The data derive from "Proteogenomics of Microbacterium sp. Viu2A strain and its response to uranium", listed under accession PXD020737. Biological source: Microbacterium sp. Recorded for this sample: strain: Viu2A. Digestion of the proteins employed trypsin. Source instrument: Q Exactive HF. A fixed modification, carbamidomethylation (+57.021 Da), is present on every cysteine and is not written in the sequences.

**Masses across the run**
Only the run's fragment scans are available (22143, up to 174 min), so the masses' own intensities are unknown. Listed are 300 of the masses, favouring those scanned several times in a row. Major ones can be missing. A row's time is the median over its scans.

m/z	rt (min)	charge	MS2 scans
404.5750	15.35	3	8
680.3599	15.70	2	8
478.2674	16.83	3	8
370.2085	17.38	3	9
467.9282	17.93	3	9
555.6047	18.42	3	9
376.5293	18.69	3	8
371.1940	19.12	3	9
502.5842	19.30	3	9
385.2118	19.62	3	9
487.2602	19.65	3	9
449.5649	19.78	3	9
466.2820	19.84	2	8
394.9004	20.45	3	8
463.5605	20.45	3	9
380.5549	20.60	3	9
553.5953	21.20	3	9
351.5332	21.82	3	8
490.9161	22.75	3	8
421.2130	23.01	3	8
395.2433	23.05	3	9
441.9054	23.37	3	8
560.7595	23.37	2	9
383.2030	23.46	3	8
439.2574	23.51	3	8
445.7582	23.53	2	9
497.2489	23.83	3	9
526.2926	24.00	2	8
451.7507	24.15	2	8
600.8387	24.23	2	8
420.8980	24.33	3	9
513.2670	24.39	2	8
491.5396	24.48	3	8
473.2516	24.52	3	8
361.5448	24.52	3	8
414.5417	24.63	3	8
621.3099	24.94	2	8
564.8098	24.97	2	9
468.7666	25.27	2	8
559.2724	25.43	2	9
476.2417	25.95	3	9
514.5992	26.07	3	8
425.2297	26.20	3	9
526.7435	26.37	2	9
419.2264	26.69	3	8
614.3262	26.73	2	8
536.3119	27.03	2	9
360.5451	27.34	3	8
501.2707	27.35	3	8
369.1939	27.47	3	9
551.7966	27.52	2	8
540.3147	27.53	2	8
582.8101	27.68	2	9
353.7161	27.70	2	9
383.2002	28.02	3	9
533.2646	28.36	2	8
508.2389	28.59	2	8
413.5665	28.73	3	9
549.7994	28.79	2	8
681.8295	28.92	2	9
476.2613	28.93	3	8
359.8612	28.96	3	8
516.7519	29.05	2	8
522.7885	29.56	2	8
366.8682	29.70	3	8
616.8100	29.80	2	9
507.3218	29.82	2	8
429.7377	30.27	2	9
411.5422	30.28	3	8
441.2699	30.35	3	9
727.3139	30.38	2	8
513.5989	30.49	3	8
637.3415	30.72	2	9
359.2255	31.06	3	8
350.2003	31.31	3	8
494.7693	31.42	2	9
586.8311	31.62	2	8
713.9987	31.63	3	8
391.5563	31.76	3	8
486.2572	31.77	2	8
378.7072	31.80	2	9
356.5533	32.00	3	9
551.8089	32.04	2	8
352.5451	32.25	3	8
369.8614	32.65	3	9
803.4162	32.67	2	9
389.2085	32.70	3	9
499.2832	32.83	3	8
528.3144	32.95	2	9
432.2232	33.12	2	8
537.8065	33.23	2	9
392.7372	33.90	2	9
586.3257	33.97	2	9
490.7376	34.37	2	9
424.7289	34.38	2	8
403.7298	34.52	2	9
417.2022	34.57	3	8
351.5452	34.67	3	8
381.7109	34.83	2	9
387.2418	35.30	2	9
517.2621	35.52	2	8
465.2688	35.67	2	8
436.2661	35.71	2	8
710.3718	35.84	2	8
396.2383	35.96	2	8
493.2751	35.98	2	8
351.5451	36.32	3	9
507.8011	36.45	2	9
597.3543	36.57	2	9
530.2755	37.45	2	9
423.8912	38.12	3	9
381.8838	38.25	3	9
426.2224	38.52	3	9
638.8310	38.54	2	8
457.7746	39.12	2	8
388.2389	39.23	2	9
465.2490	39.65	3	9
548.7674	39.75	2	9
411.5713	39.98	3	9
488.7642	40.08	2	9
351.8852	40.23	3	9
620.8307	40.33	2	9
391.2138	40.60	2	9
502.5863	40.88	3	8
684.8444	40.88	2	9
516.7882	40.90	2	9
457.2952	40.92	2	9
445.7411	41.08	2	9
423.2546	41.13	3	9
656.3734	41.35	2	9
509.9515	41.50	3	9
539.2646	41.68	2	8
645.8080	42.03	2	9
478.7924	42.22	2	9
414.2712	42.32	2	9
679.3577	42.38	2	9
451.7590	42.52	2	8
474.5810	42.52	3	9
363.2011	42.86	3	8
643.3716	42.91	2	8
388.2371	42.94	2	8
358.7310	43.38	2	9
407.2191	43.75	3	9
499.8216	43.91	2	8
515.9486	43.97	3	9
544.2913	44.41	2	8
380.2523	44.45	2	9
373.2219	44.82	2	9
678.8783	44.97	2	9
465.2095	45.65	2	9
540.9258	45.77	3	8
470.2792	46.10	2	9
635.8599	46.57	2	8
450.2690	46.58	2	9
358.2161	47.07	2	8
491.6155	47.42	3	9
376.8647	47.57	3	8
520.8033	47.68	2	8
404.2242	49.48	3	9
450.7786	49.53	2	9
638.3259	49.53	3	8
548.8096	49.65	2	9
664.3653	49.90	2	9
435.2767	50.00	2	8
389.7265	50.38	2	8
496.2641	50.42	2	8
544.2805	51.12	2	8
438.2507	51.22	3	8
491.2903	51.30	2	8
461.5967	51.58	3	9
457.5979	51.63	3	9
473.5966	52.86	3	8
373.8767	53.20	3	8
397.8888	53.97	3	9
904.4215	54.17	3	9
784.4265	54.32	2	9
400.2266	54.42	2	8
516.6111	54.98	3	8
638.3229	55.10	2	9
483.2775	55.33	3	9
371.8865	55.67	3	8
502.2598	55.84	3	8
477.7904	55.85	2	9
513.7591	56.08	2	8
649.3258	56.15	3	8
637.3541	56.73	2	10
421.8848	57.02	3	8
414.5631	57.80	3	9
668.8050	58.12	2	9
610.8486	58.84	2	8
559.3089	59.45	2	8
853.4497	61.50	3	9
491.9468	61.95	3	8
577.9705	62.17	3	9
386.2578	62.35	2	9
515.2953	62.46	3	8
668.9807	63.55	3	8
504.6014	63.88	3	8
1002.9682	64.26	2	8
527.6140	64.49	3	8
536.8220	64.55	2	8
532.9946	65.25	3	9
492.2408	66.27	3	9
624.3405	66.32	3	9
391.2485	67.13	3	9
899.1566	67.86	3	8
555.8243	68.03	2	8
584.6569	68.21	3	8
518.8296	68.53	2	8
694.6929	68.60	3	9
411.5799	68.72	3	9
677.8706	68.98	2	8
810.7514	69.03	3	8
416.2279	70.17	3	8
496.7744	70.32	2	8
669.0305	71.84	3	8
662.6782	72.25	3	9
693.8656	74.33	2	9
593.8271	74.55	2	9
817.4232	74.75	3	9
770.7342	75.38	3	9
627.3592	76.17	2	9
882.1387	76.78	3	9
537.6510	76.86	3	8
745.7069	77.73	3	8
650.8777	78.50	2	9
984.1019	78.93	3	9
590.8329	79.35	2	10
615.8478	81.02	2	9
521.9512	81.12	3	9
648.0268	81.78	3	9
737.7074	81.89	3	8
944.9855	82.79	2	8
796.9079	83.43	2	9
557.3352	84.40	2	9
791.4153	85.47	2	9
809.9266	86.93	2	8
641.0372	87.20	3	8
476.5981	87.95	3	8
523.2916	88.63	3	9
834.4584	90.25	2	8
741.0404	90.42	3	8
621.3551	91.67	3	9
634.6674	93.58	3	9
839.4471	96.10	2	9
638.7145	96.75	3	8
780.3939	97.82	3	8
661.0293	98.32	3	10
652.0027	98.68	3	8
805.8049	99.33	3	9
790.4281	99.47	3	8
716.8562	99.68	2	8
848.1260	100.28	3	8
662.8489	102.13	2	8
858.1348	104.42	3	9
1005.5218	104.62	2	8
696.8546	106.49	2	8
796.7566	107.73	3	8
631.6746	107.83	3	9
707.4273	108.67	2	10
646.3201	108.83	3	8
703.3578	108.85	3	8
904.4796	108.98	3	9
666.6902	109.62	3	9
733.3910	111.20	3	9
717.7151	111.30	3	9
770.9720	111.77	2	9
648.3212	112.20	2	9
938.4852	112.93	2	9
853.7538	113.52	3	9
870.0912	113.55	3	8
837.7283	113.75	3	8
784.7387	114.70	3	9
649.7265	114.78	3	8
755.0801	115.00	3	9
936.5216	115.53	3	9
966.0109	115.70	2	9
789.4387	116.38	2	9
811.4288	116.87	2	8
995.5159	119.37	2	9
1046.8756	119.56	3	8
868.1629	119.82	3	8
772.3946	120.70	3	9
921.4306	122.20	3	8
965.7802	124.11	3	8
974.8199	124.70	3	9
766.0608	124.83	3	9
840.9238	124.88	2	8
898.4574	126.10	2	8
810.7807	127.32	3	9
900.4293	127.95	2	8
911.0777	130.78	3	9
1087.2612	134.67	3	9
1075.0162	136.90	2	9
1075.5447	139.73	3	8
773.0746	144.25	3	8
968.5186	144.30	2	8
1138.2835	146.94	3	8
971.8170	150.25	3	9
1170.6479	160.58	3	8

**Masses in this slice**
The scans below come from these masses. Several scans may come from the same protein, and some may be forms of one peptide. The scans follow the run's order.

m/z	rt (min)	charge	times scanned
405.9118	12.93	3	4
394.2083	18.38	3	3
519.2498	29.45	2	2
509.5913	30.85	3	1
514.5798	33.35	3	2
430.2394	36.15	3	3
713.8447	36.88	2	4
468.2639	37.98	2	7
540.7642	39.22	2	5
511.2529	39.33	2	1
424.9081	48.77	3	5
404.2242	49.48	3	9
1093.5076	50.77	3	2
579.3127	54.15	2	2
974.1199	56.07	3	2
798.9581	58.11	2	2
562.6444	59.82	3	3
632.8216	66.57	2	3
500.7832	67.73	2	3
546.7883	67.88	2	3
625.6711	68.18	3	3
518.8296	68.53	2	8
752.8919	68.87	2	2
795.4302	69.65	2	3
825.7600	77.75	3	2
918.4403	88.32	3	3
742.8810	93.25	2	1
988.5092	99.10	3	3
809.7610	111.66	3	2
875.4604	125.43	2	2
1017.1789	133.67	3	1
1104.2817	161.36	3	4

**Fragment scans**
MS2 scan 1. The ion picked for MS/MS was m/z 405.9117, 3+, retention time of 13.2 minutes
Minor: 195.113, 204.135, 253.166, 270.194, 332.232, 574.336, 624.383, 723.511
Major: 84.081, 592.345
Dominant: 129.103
Fragment ions: 84.081 [immonium K-17], 129.103 [y1-18], 204.135 [y2], 253.166 [b2-17], 270.194 [b2], 332.232 [y3], 592.345 [y5], 624.383 [b5]
Interpretation: IRKPEPYKGK
Estimated probability: 90%
Source protein: Large ribosomal subunit protein uL6 (rplF, A0AAD3X3L4, Microbacterium maritypicum)

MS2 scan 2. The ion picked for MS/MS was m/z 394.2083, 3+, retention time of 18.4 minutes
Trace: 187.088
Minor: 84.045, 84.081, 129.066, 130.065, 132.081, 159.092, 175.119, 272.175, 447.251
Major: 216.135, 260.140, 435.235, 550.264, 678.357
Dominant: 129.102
Fragment ions: 84.081 [immonium K-17], 159.092 [immonium W], 175.119 [y1], 216.135 [internal-SK], 260.140 [a2], 272.175 [y2], 435.235 [y3], 447.251 [y7^2+], 550.264 [y4], 678.357 [y5]
Interpretation: TWSKKDYPR
Estimated probability: 99%
Source protein: Catalase (NMQ05_17620, A0ACD4B5A3, Microbacterium maritypicum)

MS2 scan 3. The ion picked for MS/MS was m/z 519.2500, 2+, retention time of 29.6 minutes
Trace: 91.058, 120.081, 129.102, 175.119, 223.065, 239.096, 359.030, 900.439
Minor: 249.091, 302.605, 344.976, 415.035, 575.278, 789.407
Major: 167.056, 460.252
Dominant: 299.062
Fragment ions: 175.119 [y1], 249.091 [b2], 460.252 [y4], 575.278 [y5], 789.407 [y7]
Interpretation: M[+15.9949]TTLDGVER
Estimated probability: 99%
Source protein: Phenylalanine--tRNA ligase beta subunit (pheT, A0AAD3X3G0, Microbacterium maritypicum)

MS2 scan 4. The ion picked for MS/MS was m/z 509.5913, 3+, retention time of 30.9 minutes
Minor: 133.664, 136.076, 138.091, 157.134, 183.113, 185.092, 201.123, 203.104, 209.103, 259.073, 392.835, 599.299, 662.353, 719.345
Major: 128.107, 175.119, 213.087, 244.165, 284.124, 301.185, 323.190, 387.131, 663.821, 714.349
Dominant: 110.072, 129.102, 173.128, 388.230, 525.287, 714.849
Fragment ions: 129.102 [y1-18], 136.076 [immonium Y], 173.128 [a2], 183.113 [b2-18], 201.123 [b2], 244.165 [y2], 301.185 [y3], 599.299 [y11^2+], 663.821 [y12^2+], 714.349 [y13^2+], 714.849 [y13^2+ iso1]
Interpretation: VTEYNGRGTFTGPK
Estimated probability: 90%
Source protein: Dihydrolipoyl dehydrogenase (lpdA, A0ACD4B9U1, Microbacterium maritypicum)

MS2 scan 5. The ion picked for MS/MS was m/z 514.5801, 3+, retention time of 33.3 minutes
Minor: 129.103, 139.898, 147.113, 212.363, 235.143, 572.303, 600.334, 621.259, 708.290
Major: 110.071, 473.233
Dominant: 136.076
Fragment ions: 129.103 [y1-18], 136.076 [immonium Y], 147.113 [y1], 473.233 [y5], 572.303 [y6], 621.259 [b5], 708.290 [b6]
Interpretation: YREGDSVYVGPDGK
Estimated probability: 90%
Source protein: FAD-dependent oxidoreductase (NMQ05_14310, A0ACD4B479, Microbacterium maritypicum)

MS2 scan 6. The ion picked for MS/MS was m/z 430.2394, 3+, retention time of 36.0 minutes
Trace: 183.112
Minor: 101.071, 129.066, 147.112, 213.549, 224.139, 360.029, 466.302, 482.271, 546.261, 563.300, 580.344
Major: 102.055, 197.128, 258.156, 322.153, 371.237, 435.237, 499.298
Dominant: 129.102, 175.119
Fragment ions: 101.071 [a1], 102.055 [immonium E], 175.119 [y1], 224.139 [b2-18], 258.156 [y2-64], 322.153 [y2], 435.237 [y3], 466.302 [b4-17], 499.298 [y4-64], 546.261 [y4-17], 563.300 [y4], 580.344 [b5-17]
Interpretation: QLKLNEQIM[+15.9949]R
Estimated probability: 90%
Source protein: 30S ribosomal protein S6 (rpsF, A0ACD4B662, Microbacterium maritypicum)

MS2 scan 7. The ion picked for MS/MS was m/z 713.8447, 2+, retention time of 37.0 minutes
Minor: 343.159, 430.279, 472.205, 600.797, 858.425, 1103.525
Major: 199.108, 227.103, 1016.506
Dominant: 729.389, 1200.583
Fragment ions: 199.108 [a2], 227.103 [b2], 343.159 [internal-PSSA], 430.279 [y4], 472.205 [internal-PSSAE], 600.797 [y12^2+], 729.389 [y7], 858.425 [y8], 1016.506 [y10], 1103.525 [y11], 1200.583 [y12]
Interpretation: PEPSSAEPSDLAAR
Estimated probability: 90%
Source protein: Protoporphyrinogen oxidase (MLI01_23520, A0A4Y4BBJ8, Microbacterium maritypicum)

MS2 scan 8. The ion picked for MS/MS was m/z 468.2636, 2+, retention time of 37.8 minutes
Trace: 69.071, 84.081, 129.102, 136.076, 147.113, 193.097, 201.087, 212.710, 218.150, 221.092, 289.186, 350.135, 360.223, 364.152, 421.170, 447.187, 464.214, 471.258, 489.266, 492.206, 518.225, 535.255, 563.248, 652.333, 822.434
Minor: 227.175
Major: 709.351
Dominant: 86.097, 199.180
Fragment ions: 84.081 [immonium K-17], 86.097 [immonium L/I], 129.102 [y1-18], 136.076 [immonium Y], 147.113 [y1], 193.097 [internal-GY-28], 199.180 [a2], 201.087 [internal-EA], 218.150 [y2], 221.092 [internal-GY], 227.175 [b2], 289.186 [y3], 350.135 [internal-GYE], 360.223 [y4], 364.152 [internal-YEA], 421.170 [internal-GYEA], 471.258 [y5-18], 489.266 [y5], 652.333 [y6], 709.351 [y7], 822.434 [y8]
Interpretation: LIGYEAAAK
Estimated probability: 99%
Source protein: Fumarate hydratase class II (fumC, A0AAD3X3T4, Microbacterium maritypicum)

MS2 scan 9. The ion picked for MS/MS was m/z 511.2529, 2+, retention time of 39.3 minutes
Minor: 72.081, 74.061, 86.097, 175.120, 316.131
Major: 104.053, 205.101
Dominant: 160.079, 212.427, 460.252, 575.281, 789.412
Relative to scan 3, the neutral mass is about 15.99 Da lighter. Recurring here: that scan's y1, y4, y5 and y7.
Fragment ions: 72.081 [immonium V], 74.061 [immonium T], 86.097 [immonium L/I], 104.053 [immonium M], 175.120 [y1], 205.101 [a2], 316.131 [b3-18], 460.252 [y4], 575.281 [y5], 789.412 [y7]
Interpretation: MTTLDGVER
Estimated probability: 99%
Source protein: Phenylalanine--tRNA ligase beta subunit (pheT, A0AAD3X3G0, Microbacterium maritypicum)

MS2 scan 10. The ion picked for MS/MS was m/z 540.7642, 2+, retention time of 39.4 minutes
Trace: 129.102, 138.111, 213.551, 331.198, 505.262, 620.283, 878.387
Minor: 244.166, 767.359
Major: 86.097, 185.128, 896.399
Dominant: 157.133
Fragment ions: 86.097 [immonium L/I], 129.102 [y1-18], 157.133 [a2], 185.128 [b2], 244.166 [y2], 331.198 [y3], 505.262 [y5], 620.283 [y6], 767.359 [y7], 878.387 [y8-18], 896.399 [y8]
Interpretation: AIEFDSSSPK
Estimated probability: 99%
Source protein: Sulfurtransferase (F6W70_08780, A0A4Y4B5P2, Microbacterium maritypicum)

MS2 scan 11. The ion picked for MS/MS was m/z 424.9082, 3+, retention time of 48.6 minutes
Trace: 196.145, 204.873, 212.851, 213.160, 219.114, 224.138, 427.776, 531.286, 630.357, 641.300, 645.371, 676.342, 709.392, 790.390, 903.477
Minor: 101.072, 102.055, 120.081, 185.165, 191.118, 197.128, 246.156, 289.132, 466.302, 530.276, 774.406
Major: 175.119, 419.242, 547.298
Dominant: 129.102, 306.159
Compared with scan 6, the neutral mass is about 15.99 Da lighter. Shared peaks include scan 6's y1. Moved by the same mass: scan 6's y2 to 306.159, y3 to 419.242, y4 to 547.298.
Fragment ions: 101.072 [a1], 102.055 [immonium E], 175.119 [y1], 224.138 [b2-18], 289.132 [y2-17], 306.159 [y2], 419.242 [y3], 466.302 [b4-17], 530.276 [y4-17], 547.298 [y4], 676.342 [y5], 709.392 [b6-17], 790.390 [y6], 903.477 [y7]
Interpretation: QLKLNEQIMR
Estimated probability: 99%
Source protein: 30S ribosomal protein S6 (rpsF, A0ACD4B662, Microbacterium maritypicum)

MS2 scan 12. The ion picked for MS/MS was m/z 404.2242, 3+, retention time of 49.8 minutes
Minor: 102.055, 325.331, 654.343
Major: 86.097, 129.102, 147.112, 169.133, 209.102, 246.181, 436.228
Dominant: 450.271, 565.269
Fragment ions: 86.097 [immonium L/I], 102.055 [immonium E], 129.102 [y1-18], 147.112 [y1], 209.102 [b2], 246.181 [y2], 436.228 [b5], 450.271 [y4], 565.269 [b6]
Interpretation: AHGLGEPVGFVK
Estimated probability: 99%
Source protein: Dihydrolipoyl dehydrogenase (lpdA, A0ACD4B9U1, Microbacterium maritypicum)

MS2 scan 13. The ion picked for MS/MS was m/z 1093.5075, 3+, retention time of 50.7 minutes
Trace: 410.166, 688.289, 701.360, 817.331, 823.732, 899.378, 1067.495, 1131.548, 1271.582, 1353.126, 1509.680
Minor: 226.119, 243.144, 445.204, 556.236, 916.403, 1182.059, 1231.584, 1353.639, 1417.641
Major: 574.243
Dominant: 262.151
Fragment ions: 243.144 [internal-NK], 262.151 [y2], 445.204 [b4], 556.236 [b5-18], 574.243 [b5], 688.289 [b6], 701.360 [y6], 817.331 [b7], 899.378 [b8-17], 916.403 [b8], 1131.548 [y23^2+], 1182.059 [y24^2+], 1231.584 [y11], 1271.582 [y12-17], 1353.126 [y27^2+], 1417.641 [y28^2+]
Interpretation: SDNKENEVTEAAAATSETAAGTTQAEPARDSR
Estimated probability: 90%
Source protein: Small ribosomal subunit protein uS5 (rpsE, A0A4Y4B1K9, Microbacterium maritypicum)

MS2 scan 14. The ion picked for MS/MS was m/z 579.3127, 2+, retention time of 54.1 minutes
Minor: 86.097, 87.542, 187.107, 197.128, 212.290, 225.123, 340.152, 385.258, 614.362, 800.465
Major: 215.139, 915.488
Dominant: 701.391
Fragment ions: 86.097 [immonium L/I], 187.107 [internal-VS], 215.139 [a2], 225.123 [b2-18], 340.152 [b3-18], 385.258 [y3], 614.362 [y5], 701.391 [y6], 800.465 [y7], 915.488 [y8]
Interpretation: ELDVSQTPLR
Estimated probability: 99%
Source protein: GntR family transcriptional regulator (PWF71_02420, A0AAJ6AP43, Microbacterium maritypicum)

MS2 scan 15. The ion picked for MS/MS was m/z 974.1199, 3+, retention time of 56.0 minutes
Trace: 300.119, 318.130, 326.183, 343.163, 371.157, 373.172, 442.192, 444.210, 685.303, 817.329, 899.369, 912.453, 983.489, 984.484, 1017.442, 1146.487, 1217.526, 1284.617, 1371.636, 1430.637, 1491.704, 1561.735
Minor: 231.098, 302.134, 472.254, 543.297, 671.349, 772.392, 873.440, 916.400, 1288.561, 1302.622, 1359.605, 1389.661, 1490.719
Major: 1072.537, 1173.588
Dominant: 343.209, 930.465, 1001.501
Against scan 13, the neutral mass is about 358.16 Da lighter. Recurring here: that scan's b7 and b8. Shifted by that mass: scan 13's y11 to 873.440 (y8 here).
Fragment ions: 231.098 [internal-TE], 300.119 [internal-TSE-18], 302.134 [internal-TEA], 318.130 [internal-TSE], 326.183 [y3-17], 343.163 [internal-NEV], 343.209 [y3], 373.172 [internal-TEAA], 444.210 [internal-NEVT], 472.254 [y4], 543.297 [y5], 671.349 [y6], 772.392 [y7], 817.329 [b7], 873.440 [y8], 899.369 [b8-17], 912.453 [y9-18], 916.400 [b8], 930.465 [y9], 983.489 [y10-18], 984.484 [y10-17], 1001.501 [y10], 1017.442 [b9], 1072.537 [y11], 1146.487 [b10], 1173.588 [y12], 1217.526 [b11], 1284.617 [y13-18], 1288.561 [b12], 1302.622 [y13], 1359.605 [b13], 1371.636 [y14-18], 1389.661 [y14], 1430.637 [b14], 1490.719 [y15], 1561.735 [y16]
Interpretation: SDNKENEVTEAAAATSETAAGTTQAEPAR
Estimated probability: 99%
Source protein: Small ribosomal subunit protein uS5 (rpsE, A0A4Y4B1K9, Microbacterium maritypicum)

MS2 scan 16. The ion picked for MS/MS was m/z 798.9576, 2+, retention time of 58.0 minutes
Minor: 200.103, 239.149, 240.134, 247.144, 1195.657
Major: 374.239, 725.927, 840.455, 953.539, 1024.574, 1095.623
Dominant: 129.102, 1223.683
Fragment ions: 200.103 [internal-AQ], 374.239 [y4], 725.927 [b14^2+], 840.455 [b8], 953.539 [b9], 1024.574 [b10], 1095.623 [b11], 1223.683 [b12]
Interpretation: LVRAEAEAIAAQKVGA
Estimated probability: 90%
Source protein: Small ribosomal subunit protein uS5 (rpsE, A0A4Y4B1K9, Microbacterium maritypicum)

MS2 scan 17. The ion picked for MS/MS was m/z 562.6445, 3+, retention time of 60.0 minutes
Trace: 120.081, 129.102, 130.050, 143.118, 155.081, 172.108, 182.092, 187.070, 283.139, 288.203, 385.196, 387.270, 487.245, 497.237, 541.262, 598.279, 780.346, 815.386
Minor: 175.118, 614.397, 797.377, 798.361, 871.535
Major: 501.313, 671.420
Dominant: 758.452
Fragment ions: 172.108 [a2], 175.118 [y1], 182.092 [b2-18], 187.070 [internal-GE], 283.139 [b3-18], 288.203 [y2], 387.270 [y3], 501.313 [y4], 541.262 [b5-17], 614.397 [y5], 671.420 [y6], 758.452 [y7], 797.377 [b8-18], 798.361 [b8-17], 815.386 [b8], 871.535 [y8]
Interpretation: QATKEAGEISGLNVLR
Estimated probability: 99%
Source protein: Molecular chaperone DnaK (dnaK, A0ACD4B5A9, Microbacterium maritypicum)

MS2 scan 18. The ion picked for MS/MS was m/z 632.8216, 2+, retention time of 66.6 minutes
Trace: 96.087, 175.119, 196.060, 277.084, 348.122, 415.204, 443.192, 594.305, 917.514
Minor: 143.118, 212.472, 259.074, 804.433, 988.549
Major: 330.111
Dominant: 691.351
Fragment ions: 175.119 [y1], 259.074 [b2-18], 277.084 [b2], 330.111 [b3-18], 348.122 [b3], 443.192 [b4-18], 594.305 [y6], 691.351 [y7], 804.433 [y8], 917.514 [y9], 988.549 [y10]
Interpretation: EM[+15.9949]ALLPYAGAGR
Estimated probability: 99%
Source protein: 30S ribosomal protein S18 (rpsR, A0ACD4B6I2, Microbacterium maritypicum)

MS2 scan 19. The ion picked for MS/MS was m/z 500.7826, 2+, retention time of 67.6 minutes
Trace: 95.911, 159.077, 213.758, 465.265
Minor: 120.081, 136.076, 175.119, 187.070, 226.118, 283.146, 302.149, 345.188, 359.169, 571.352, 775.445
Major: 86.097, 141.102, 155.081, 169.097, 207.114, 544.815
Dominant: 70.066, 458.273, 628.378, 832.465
Fragment ions: 70.066 [immonium P], 86.097 [immonium L/I], 120.081 [immonium F], 141.102 [a2], 155.081 [internal-PG], 169.097 [b2], 175.119 [y1], 226.118 [b3], 302.149 [internal-PGF], 359.169 [internal-PGFG], 458.273 [y4], 465.265 [y9^2+], 571.352 [y5], 628.378 [y6], 775.445 [y7], 832.465 [y8]
Interpretation: APGFGIPSVR
Estimated probability: 99%
Source protein: Pyruvate dehydrogenase E1 component alpha subunit (MLI01_08530, A0A4Y4B2K8, Microbacterium maritypicum)

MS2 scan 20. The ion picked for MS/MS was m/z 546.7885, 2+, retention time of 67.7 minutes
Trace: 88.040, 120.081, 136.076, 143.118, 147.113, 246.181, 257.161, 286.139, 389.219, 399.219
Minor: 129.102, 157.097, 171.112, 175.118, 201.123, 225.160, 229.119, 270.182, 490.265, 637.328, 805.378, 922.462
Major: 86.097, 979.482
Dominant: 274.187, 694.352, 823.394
Fragment ions: 86.097 [immonium L/I], 88.040 [immonium D], 120.081 [immonium F], 129.102 [internal-GV-28], 143.118 [a2], 157.097 [internal-GV], 171.112 [b2], 175.118 [y1], 201.123 [internal-VE-28], 229.119 [internal-VE], 257.161 [y2-17], 270.182 [b3], 274.187 [y2], 286.139 [internal-GVE], 389.219 [y3], 399.219 [b4], 490.265 [y4], 637.328 [y5], 694.352 [y6], 805.378 [y7-18], 823.394 [y7], 922.462 [y8], 979.482 [y9]
Interpretation: LGVEGFTDVR
Estimated probability: 99%
Source protein: Phosphoribosylformylglycinamidine synthase subunit PurS (purS, A0ACD4B7E5, Microbacterium maritypicum)

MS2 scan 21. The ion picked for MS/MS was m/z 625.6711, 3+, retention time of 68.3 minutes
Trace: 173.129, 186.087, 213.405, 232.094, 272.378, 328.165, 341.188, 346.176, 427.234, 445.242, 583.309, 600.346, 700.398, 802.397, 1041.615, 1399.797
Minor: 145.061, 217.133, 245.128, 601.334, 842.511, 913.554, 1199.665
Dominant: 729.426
Fragment ions: 145.061 [b2], 217.133 [internal-PF-28], 232.094 [b3], 245.128 [internal-PF], 328.165 [internal-PFT-18], 346.176 [internal-PFT], 600.346 [y11^2+], 700.398 [y13^2+], 729.426 [y6], 842.511 [y7], 913.554 [y8], 1041.615 [y9], 1199.665 [y11], 1399.797 [y13]
Interpretation: SGSPFTVSAQALPSRIEK
Estimated probability: 90%
Source protein: L-glutamate gamma-semialdehyde dehydrogenase (F6W70_01005, A0AAD3ZZ11, Microbacterium maritypicum)

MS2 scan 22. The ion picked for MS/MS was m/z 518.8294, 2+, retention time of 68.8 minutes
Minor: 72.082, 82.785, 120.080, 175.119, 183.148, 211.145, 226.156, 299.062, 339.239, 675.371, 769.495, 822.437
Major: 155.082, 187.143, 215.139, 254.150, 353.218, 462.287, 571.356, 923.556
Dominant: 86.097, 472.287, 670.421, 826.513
Fragment ions: 72.082 [immonium V], 86.097 [immonium L/I], 155.082 [internal-PG], 175.119 [y1], 183.148 [a2], 211.145 [b2], 254.150 [internal-PGV], 353.218 [internal-PGVV], 462.287 [y9^2+], 472.287 [y4], 571.356 [y5], 670.421 [y6], 769.495 [y7], 826.513 [y8], 923.556 [y9]
Interpretation: IPGVVVPISR
Estimated probability: 99%
Source protein: L-glutamate gamma-semialdehyde dehydrogenase (F6W70_01005, A0AAD3ZZ11, Microbacterium maritypicum)

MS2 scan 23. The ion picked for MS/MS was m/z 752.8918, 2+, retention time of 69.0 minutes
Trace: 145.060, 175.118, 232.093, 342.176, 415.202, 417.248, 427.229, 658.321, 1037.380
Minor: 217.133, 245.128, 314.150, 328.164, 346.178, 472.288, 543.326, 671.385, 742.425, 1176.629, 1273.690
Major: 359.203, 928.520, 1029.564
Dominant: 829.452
Relative to scan 21, this peptide measures about 370.22 Da lighter. Recurring here: scan 21's b2 and b3. Moved by the same mass: that scan's y6 to 359.203 (y3 here), y7 to 472.288 (y4 here), y8 to 543.326 (y5 here), y9 to 671.385 (y6 here), y11 to 829.452 (y8 here).
Fragment ions: 145.060 [b2], 175.118 [y1], 232.093 [b3], 245.128 [y2-17], 328.164 [internal-PFT-18], 342.176 [y3-17], 346.178 [internal-PFT], 359.203 [y3], 472.288 [y4], 543.326 [y5], 658.321 [b7-18], 671.385 [y6], 742.425 [y7], 829.452 [y8], 928.520 [y9], 1029.564 [y10], 1176.629 [y11], 1273.690 [y12]
Interpretation: SGSPFTVSAQALPSR
Estimated probability: 99%
Source protein: L-glutamate gamma-semialdehyde dehydrogenase (F6W70_01005, A0AAD3ZZ11, Microbacterium maritypicum)

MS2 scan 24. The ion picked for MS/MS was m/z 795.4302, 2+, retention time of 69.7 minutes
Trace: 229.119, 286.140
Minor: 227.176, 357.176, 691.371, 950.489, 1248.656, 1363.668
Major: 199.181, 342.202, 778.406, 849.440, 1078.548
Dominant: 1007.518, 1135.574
Fragment ions: 199.181 [a2], 227.176 [b2], 229.119 [internal-LD], 286.140 [internal-DLG], 342.202 [b3], 357.176 [internal-DLGA], 691.371 [y7], 778.406 [y8], 849.440 [y9], 950.489 [y10], 1007.518 [y11], 1078.548 [y12], 1135.574 [y13], 1248.656 [y14], 1363.668 [y15]
Interpretation: ILDLGAGTASSSASLAR
Estimated probability: 99%
Source protein: Demethylmenaquinone methyltransferase (menG, A0AAD3X311, Microbacterium maritypicum)

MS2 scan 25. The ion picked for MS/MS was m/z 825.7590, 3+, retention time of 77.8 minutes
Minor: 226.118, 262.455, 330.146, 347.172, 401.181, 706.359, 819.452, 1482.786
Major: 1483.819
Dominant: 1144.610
Fragment ions: 226.118 [internal-PAG], 330.146 [b3-17], 347.172 [b3], 401.181 [b4-17], 706.359 [y6], 819.452 [y7], 1144.610 [y10], 1482.786 [y14]
Interpretation: QAFAAASSSTAPAGLPVELPEHAPR
Estimated probability: 60%
Source protein: 16S rRNA (Cytosine(1402)-N(4))-methyltransferase RsmH (rsmH, A0ACD4BA88, Microbacterium maritypicum), if the peptide is right

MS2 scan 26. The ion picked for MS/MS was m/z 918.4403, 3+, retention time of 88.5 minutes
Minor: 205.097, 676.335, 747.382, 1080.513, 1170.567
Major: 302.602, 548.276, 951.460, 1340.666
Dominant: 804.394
Fragment ions: 205.097 [internal-FG], 548.276 [y5], 676.335 [y6], 747.382 [y7], 804.394 [y8], 951.460 [y9], 1080.513 [y10], 1170.567 [b10], 1340.666 [b12]
Interpretation: SILETERPEDGIFGEEFGAQGSTQR
Estimated probability: 90%
Source protein: Histidinol-phosphatase (F6W70_07110, A0AAD3ZZW1, Microbacterium maritypicum)

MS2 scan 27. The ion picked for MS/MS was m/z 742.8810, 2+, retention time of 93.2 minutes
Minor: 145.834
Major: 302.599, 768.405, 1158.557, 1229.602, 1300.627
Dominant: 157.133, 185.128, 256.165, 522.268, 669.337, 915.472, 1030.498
Fragment ions: 157.133 [a2], 185.128 [b2], 256.165 [b3], 522.268 [y4], 669.337 [y5], 768.405 [y6], 915.472 [y7], 1030.498 [y8], 1158.557 [y9], 1229.602 [y10], 1300.627 [y11]
Interpretation: AIAAQDFVFPSYR
Estimated probability: 99%
Source protein: Pyruvate dehydrogenase E1 component alpha subunit (MLI01_08530, A0A4Y4B2K8, Microbacterium maritypicum)

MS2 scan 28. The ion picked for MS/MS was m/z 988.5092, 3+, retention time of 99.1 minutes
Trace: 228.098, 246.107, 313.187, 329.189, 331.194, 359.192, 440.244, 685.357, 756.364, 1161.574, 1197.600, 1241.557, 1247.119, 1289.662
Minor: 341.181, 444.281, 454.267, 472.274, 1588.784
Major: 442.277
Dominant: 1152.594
Fragment ions: 228.098 [b3-18], 246.107 [b3], 329.189 [y3], 331.194 [a4], 341.181 [b4-18], 359.192 [b4], 442.277 [y4], 444.281 [a5], 454.267 [b5-18], 472.274 [b5], 685.357 [y7], 1152.594 [y12], 1161.574 [y23^2+], 1289.662 [y13], 1588.784 [y16]
Interpretation: TGSLLVAGEEVGYVGELHPAVAEGADLPGR
Estimated probability: 90%
Source protein: Phenylalanine--tRNA ligase beta subunit (pheT, A0AAD3X3G0, Microbacterium maritypicum)

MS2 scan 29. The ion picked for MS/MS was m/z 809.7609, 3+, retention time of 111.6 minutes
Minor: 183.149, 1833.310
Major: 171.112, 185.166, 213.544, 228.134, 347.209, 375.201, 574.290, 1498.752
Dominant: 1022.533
Fragment ions: 171.112 [b2], 228.134 [b3], 347.209 [a4], 375.201 [b4], 1022.533 [y10], 1498.752 [y14]
Interpretation: AVGFVGSTPIAEYIYATAAANGKR
Estimated probability: 60%
Source protein: CoA-acylating methylmalonate-semialdehyde dehydrogenase (NMQ05_15970, A0ACD4B5F0, Microbacterium maritypicum), if the peptide is right

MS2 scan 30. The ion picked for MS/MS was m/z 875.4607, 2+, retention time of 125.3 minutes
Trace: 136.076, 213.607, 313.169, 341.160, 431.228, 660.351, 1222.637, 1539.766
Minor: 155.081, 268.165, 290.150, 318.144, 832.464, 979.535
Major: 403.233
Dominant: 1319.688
Fragment ions: 136.076 [immonium Y], 155.081 [internal-PG], 268.165 [b3], 318.144 [internal-PGY], 341.160 [internal-PGW], 403.233 [a4], 431.228 [b4], 660.351 [y11^2+], 832.464 [y7], 979.535 [y8], 1222.637 [y10], 1319.688 [y11], 1539.766 [y13]
Interpretation: LPGYPGWFWTVTVAR
Estimated probability: 90%
Source protein: Uncharacterized protein (MLI01_05740, A0A4Y4B4E4, Microbacterium maritypicum)

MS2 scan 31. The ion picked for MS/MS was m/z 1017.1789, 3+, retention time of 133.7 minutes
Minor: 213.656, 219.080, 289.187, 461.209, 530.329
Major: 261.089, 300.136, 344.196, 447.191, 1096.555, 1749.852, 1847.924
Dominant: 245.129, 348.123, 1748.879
Fragment ions: 289.187 [y3], 300.136 [b3-18], 344.196 [internal-PFV], 348.123 [internal-SME], 447.191 [b4], 461.209 [internal-SMEL], 530.329 [y6], 1748.879 [y17], 1847.924 [y18]
Interpretation: VSMELGGNAPFVVFDDADLDKAVEGALAAK
Estimated probability: 60%
Source protein: NAD-dependent succinate-semialdehyde dehydrogenase (NMQ05_14295, A0ACD4B3R4, Microbacterium maritypicum), if the peptide is right

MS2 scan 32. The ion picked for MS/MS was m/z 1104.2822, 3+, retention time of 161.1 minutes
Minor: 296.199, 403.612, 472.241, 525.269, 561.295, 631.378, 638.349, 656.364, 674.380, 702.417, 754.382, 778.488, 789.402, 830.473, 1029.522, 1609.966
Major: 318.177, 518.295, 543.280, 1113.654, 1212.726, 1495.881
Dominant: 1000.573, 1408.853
Fragment ions: nothing assigned
Interpretation: none found

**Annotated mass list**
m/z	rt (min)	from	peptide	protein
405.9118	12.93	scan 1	IRKPEPYKGK	rplF
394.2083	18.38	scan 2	TWSKKDYPR	Catalase (A0ACD4B5A3)
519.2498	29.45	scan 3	M[+15.9949]TTLDGVER	pheT
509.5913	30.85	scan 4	VTEYNGRGTFTGPK	lpdA
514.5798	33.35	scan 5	YREGDSVYVGPDGK	FAD-dependent oxidoreductase (A0ACD4B479)
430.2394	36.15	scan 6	QLKLNEQIM[+15.9949]R	rpsF
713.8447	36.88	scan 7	PEPSSAEPSDLAAR	Protoporphyrinogen oxidase (A0A4Y4BBJ8)
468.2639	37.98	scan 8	LIGYEAAAK	fumC
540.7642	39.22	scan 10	AIEFDSSSPK	Sulfurtransferase (A0A4Y4B5P2)
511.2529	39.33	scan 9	MTTLDGVER	pheT
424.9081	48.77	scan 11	QLKLNEQIMR	rpsF
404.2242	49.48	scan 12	AHGLGEPVGFVK	lpdA
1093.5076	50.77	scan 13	SDNKENEVTEAAAATSETAAGTTQAEPARDSR	rpsE
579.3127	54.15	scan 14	ELDVSQTPLR	GntR family transcriptional regulator (A0AAJ6AP43)
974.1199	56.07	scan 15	SDNKENEVTEAAAATSETAAGTTQAEPAR	rpsE
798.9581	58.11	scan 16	LVRAEAEAIAAQKVGA	rpsE
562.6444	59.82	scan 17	QATKEAGEISGLNVLR	dnaK
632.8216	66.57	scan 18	EM[+15.9949]ALLPYAGAGR	rpsR
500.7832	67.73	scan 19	APGFGIPSVR	Pyruvate dehydrogenase E1 component alpha subunit (A0A4Y4B2K8)
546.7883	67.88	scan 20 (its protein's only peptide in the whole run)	LGVEGFTDVR	purS (rests on one peptide)
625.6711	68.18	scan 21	SGSPFTVSAQALPSRIEK	L-glutamate gamma-semialdehyde dehydrogenase (A0AAD3ZZ11)
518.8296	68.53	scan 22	IPGVVVPISR	L-glutamate gamma-semialdehyde dehydrogenase (A0AAD3ZZ11)
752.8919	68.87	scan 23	SGSPFTVSAQALPSR	L-glutamate gamma-semialdehyde dehydrogenase (A0AAD3ZZ11)
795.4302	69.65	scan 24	ILDLGAGTASSSASLAR	menG
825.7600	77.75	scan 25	QAFAAASSSTAPAGLPVELPEHAPR (uncertain)	rsmH, if the peptide is right
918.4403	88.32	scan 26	SILETERPEDGIFGEEFGAQGSTQR	Histidinol-phosphatase (A0AAD3ZZW1)
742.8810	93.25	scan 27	AIAAQDFVFPSYR	Pyruvate dehydrogenase E1 component alpha subunit (A0A4Y4B2K8)
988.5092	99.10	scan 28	TGSLLVAGEEVGYVGELHPAVAEGADLPGR	pheT
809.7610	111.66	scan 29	AVGFVGSTPIAEYIYATAAANGKR (uncertain)	CoA-acylating methylmalonate-semialdehyde dehydrogenase (A0ACD4B5F0), if the peptide is right
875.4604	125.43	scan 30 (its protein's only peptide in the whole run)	LPGYPGWFWTVTVAR	Uncharacterized protein (A0A4Y4B4E4) (rests on one peptide)
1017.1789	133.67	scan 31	VSMELGGNAPFVVFDDADLDKAVEGALAAK (uncertain)	NAD-dependent succinate-semialdehyde dehydrogenase (A0ACD4B3R4), if the peptide is right
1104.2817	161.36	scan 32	unlabelled	-

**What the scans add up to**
- Scans 3, 9 and 28: 2 peptides of Phenylalanine--tRNA ligase beta subunit (pheT, A0AAD3X3G0, Microbacterium maritypicum). These scans cover residues 302-310 and 688-717 of its 836 residues.
- Scans 4 and 12: 2 peptides of Dihydrolipoyl dehydrogenase (lpdA, A0ACD4B9U1, Microbacterium maritypicum). These scans cover residues 106-119 and 386-397 of its 465 residues.
- Scans 13, 15 and 16: 3 peptides of Small ribosomal subunit protein uS5 (rpsE, A0A4Y4B1K9, Microbacterium maritypicum). These scans cover residues 2-33 and 218-233 of its 233 residues.
- Scans 19 and 27: 2 peptides of Pyruvate dehydrogenase E1 component alpha subunit (MLI01_08530, A0A4Y4B2K8, Microbacterium maritypicum). These scans cover residues 91-103 and 222-231 of its 373 residues.
- Scans 21, 22 and 23: 3 peptides of L-glutamate gamma-semialdehyde dehydrogenase (F6W70_01005, A0AAD3ZZ11, Microbacterium maritypicum). These scans cover residues 100-109 and 1046-1063 of its 1156 residues.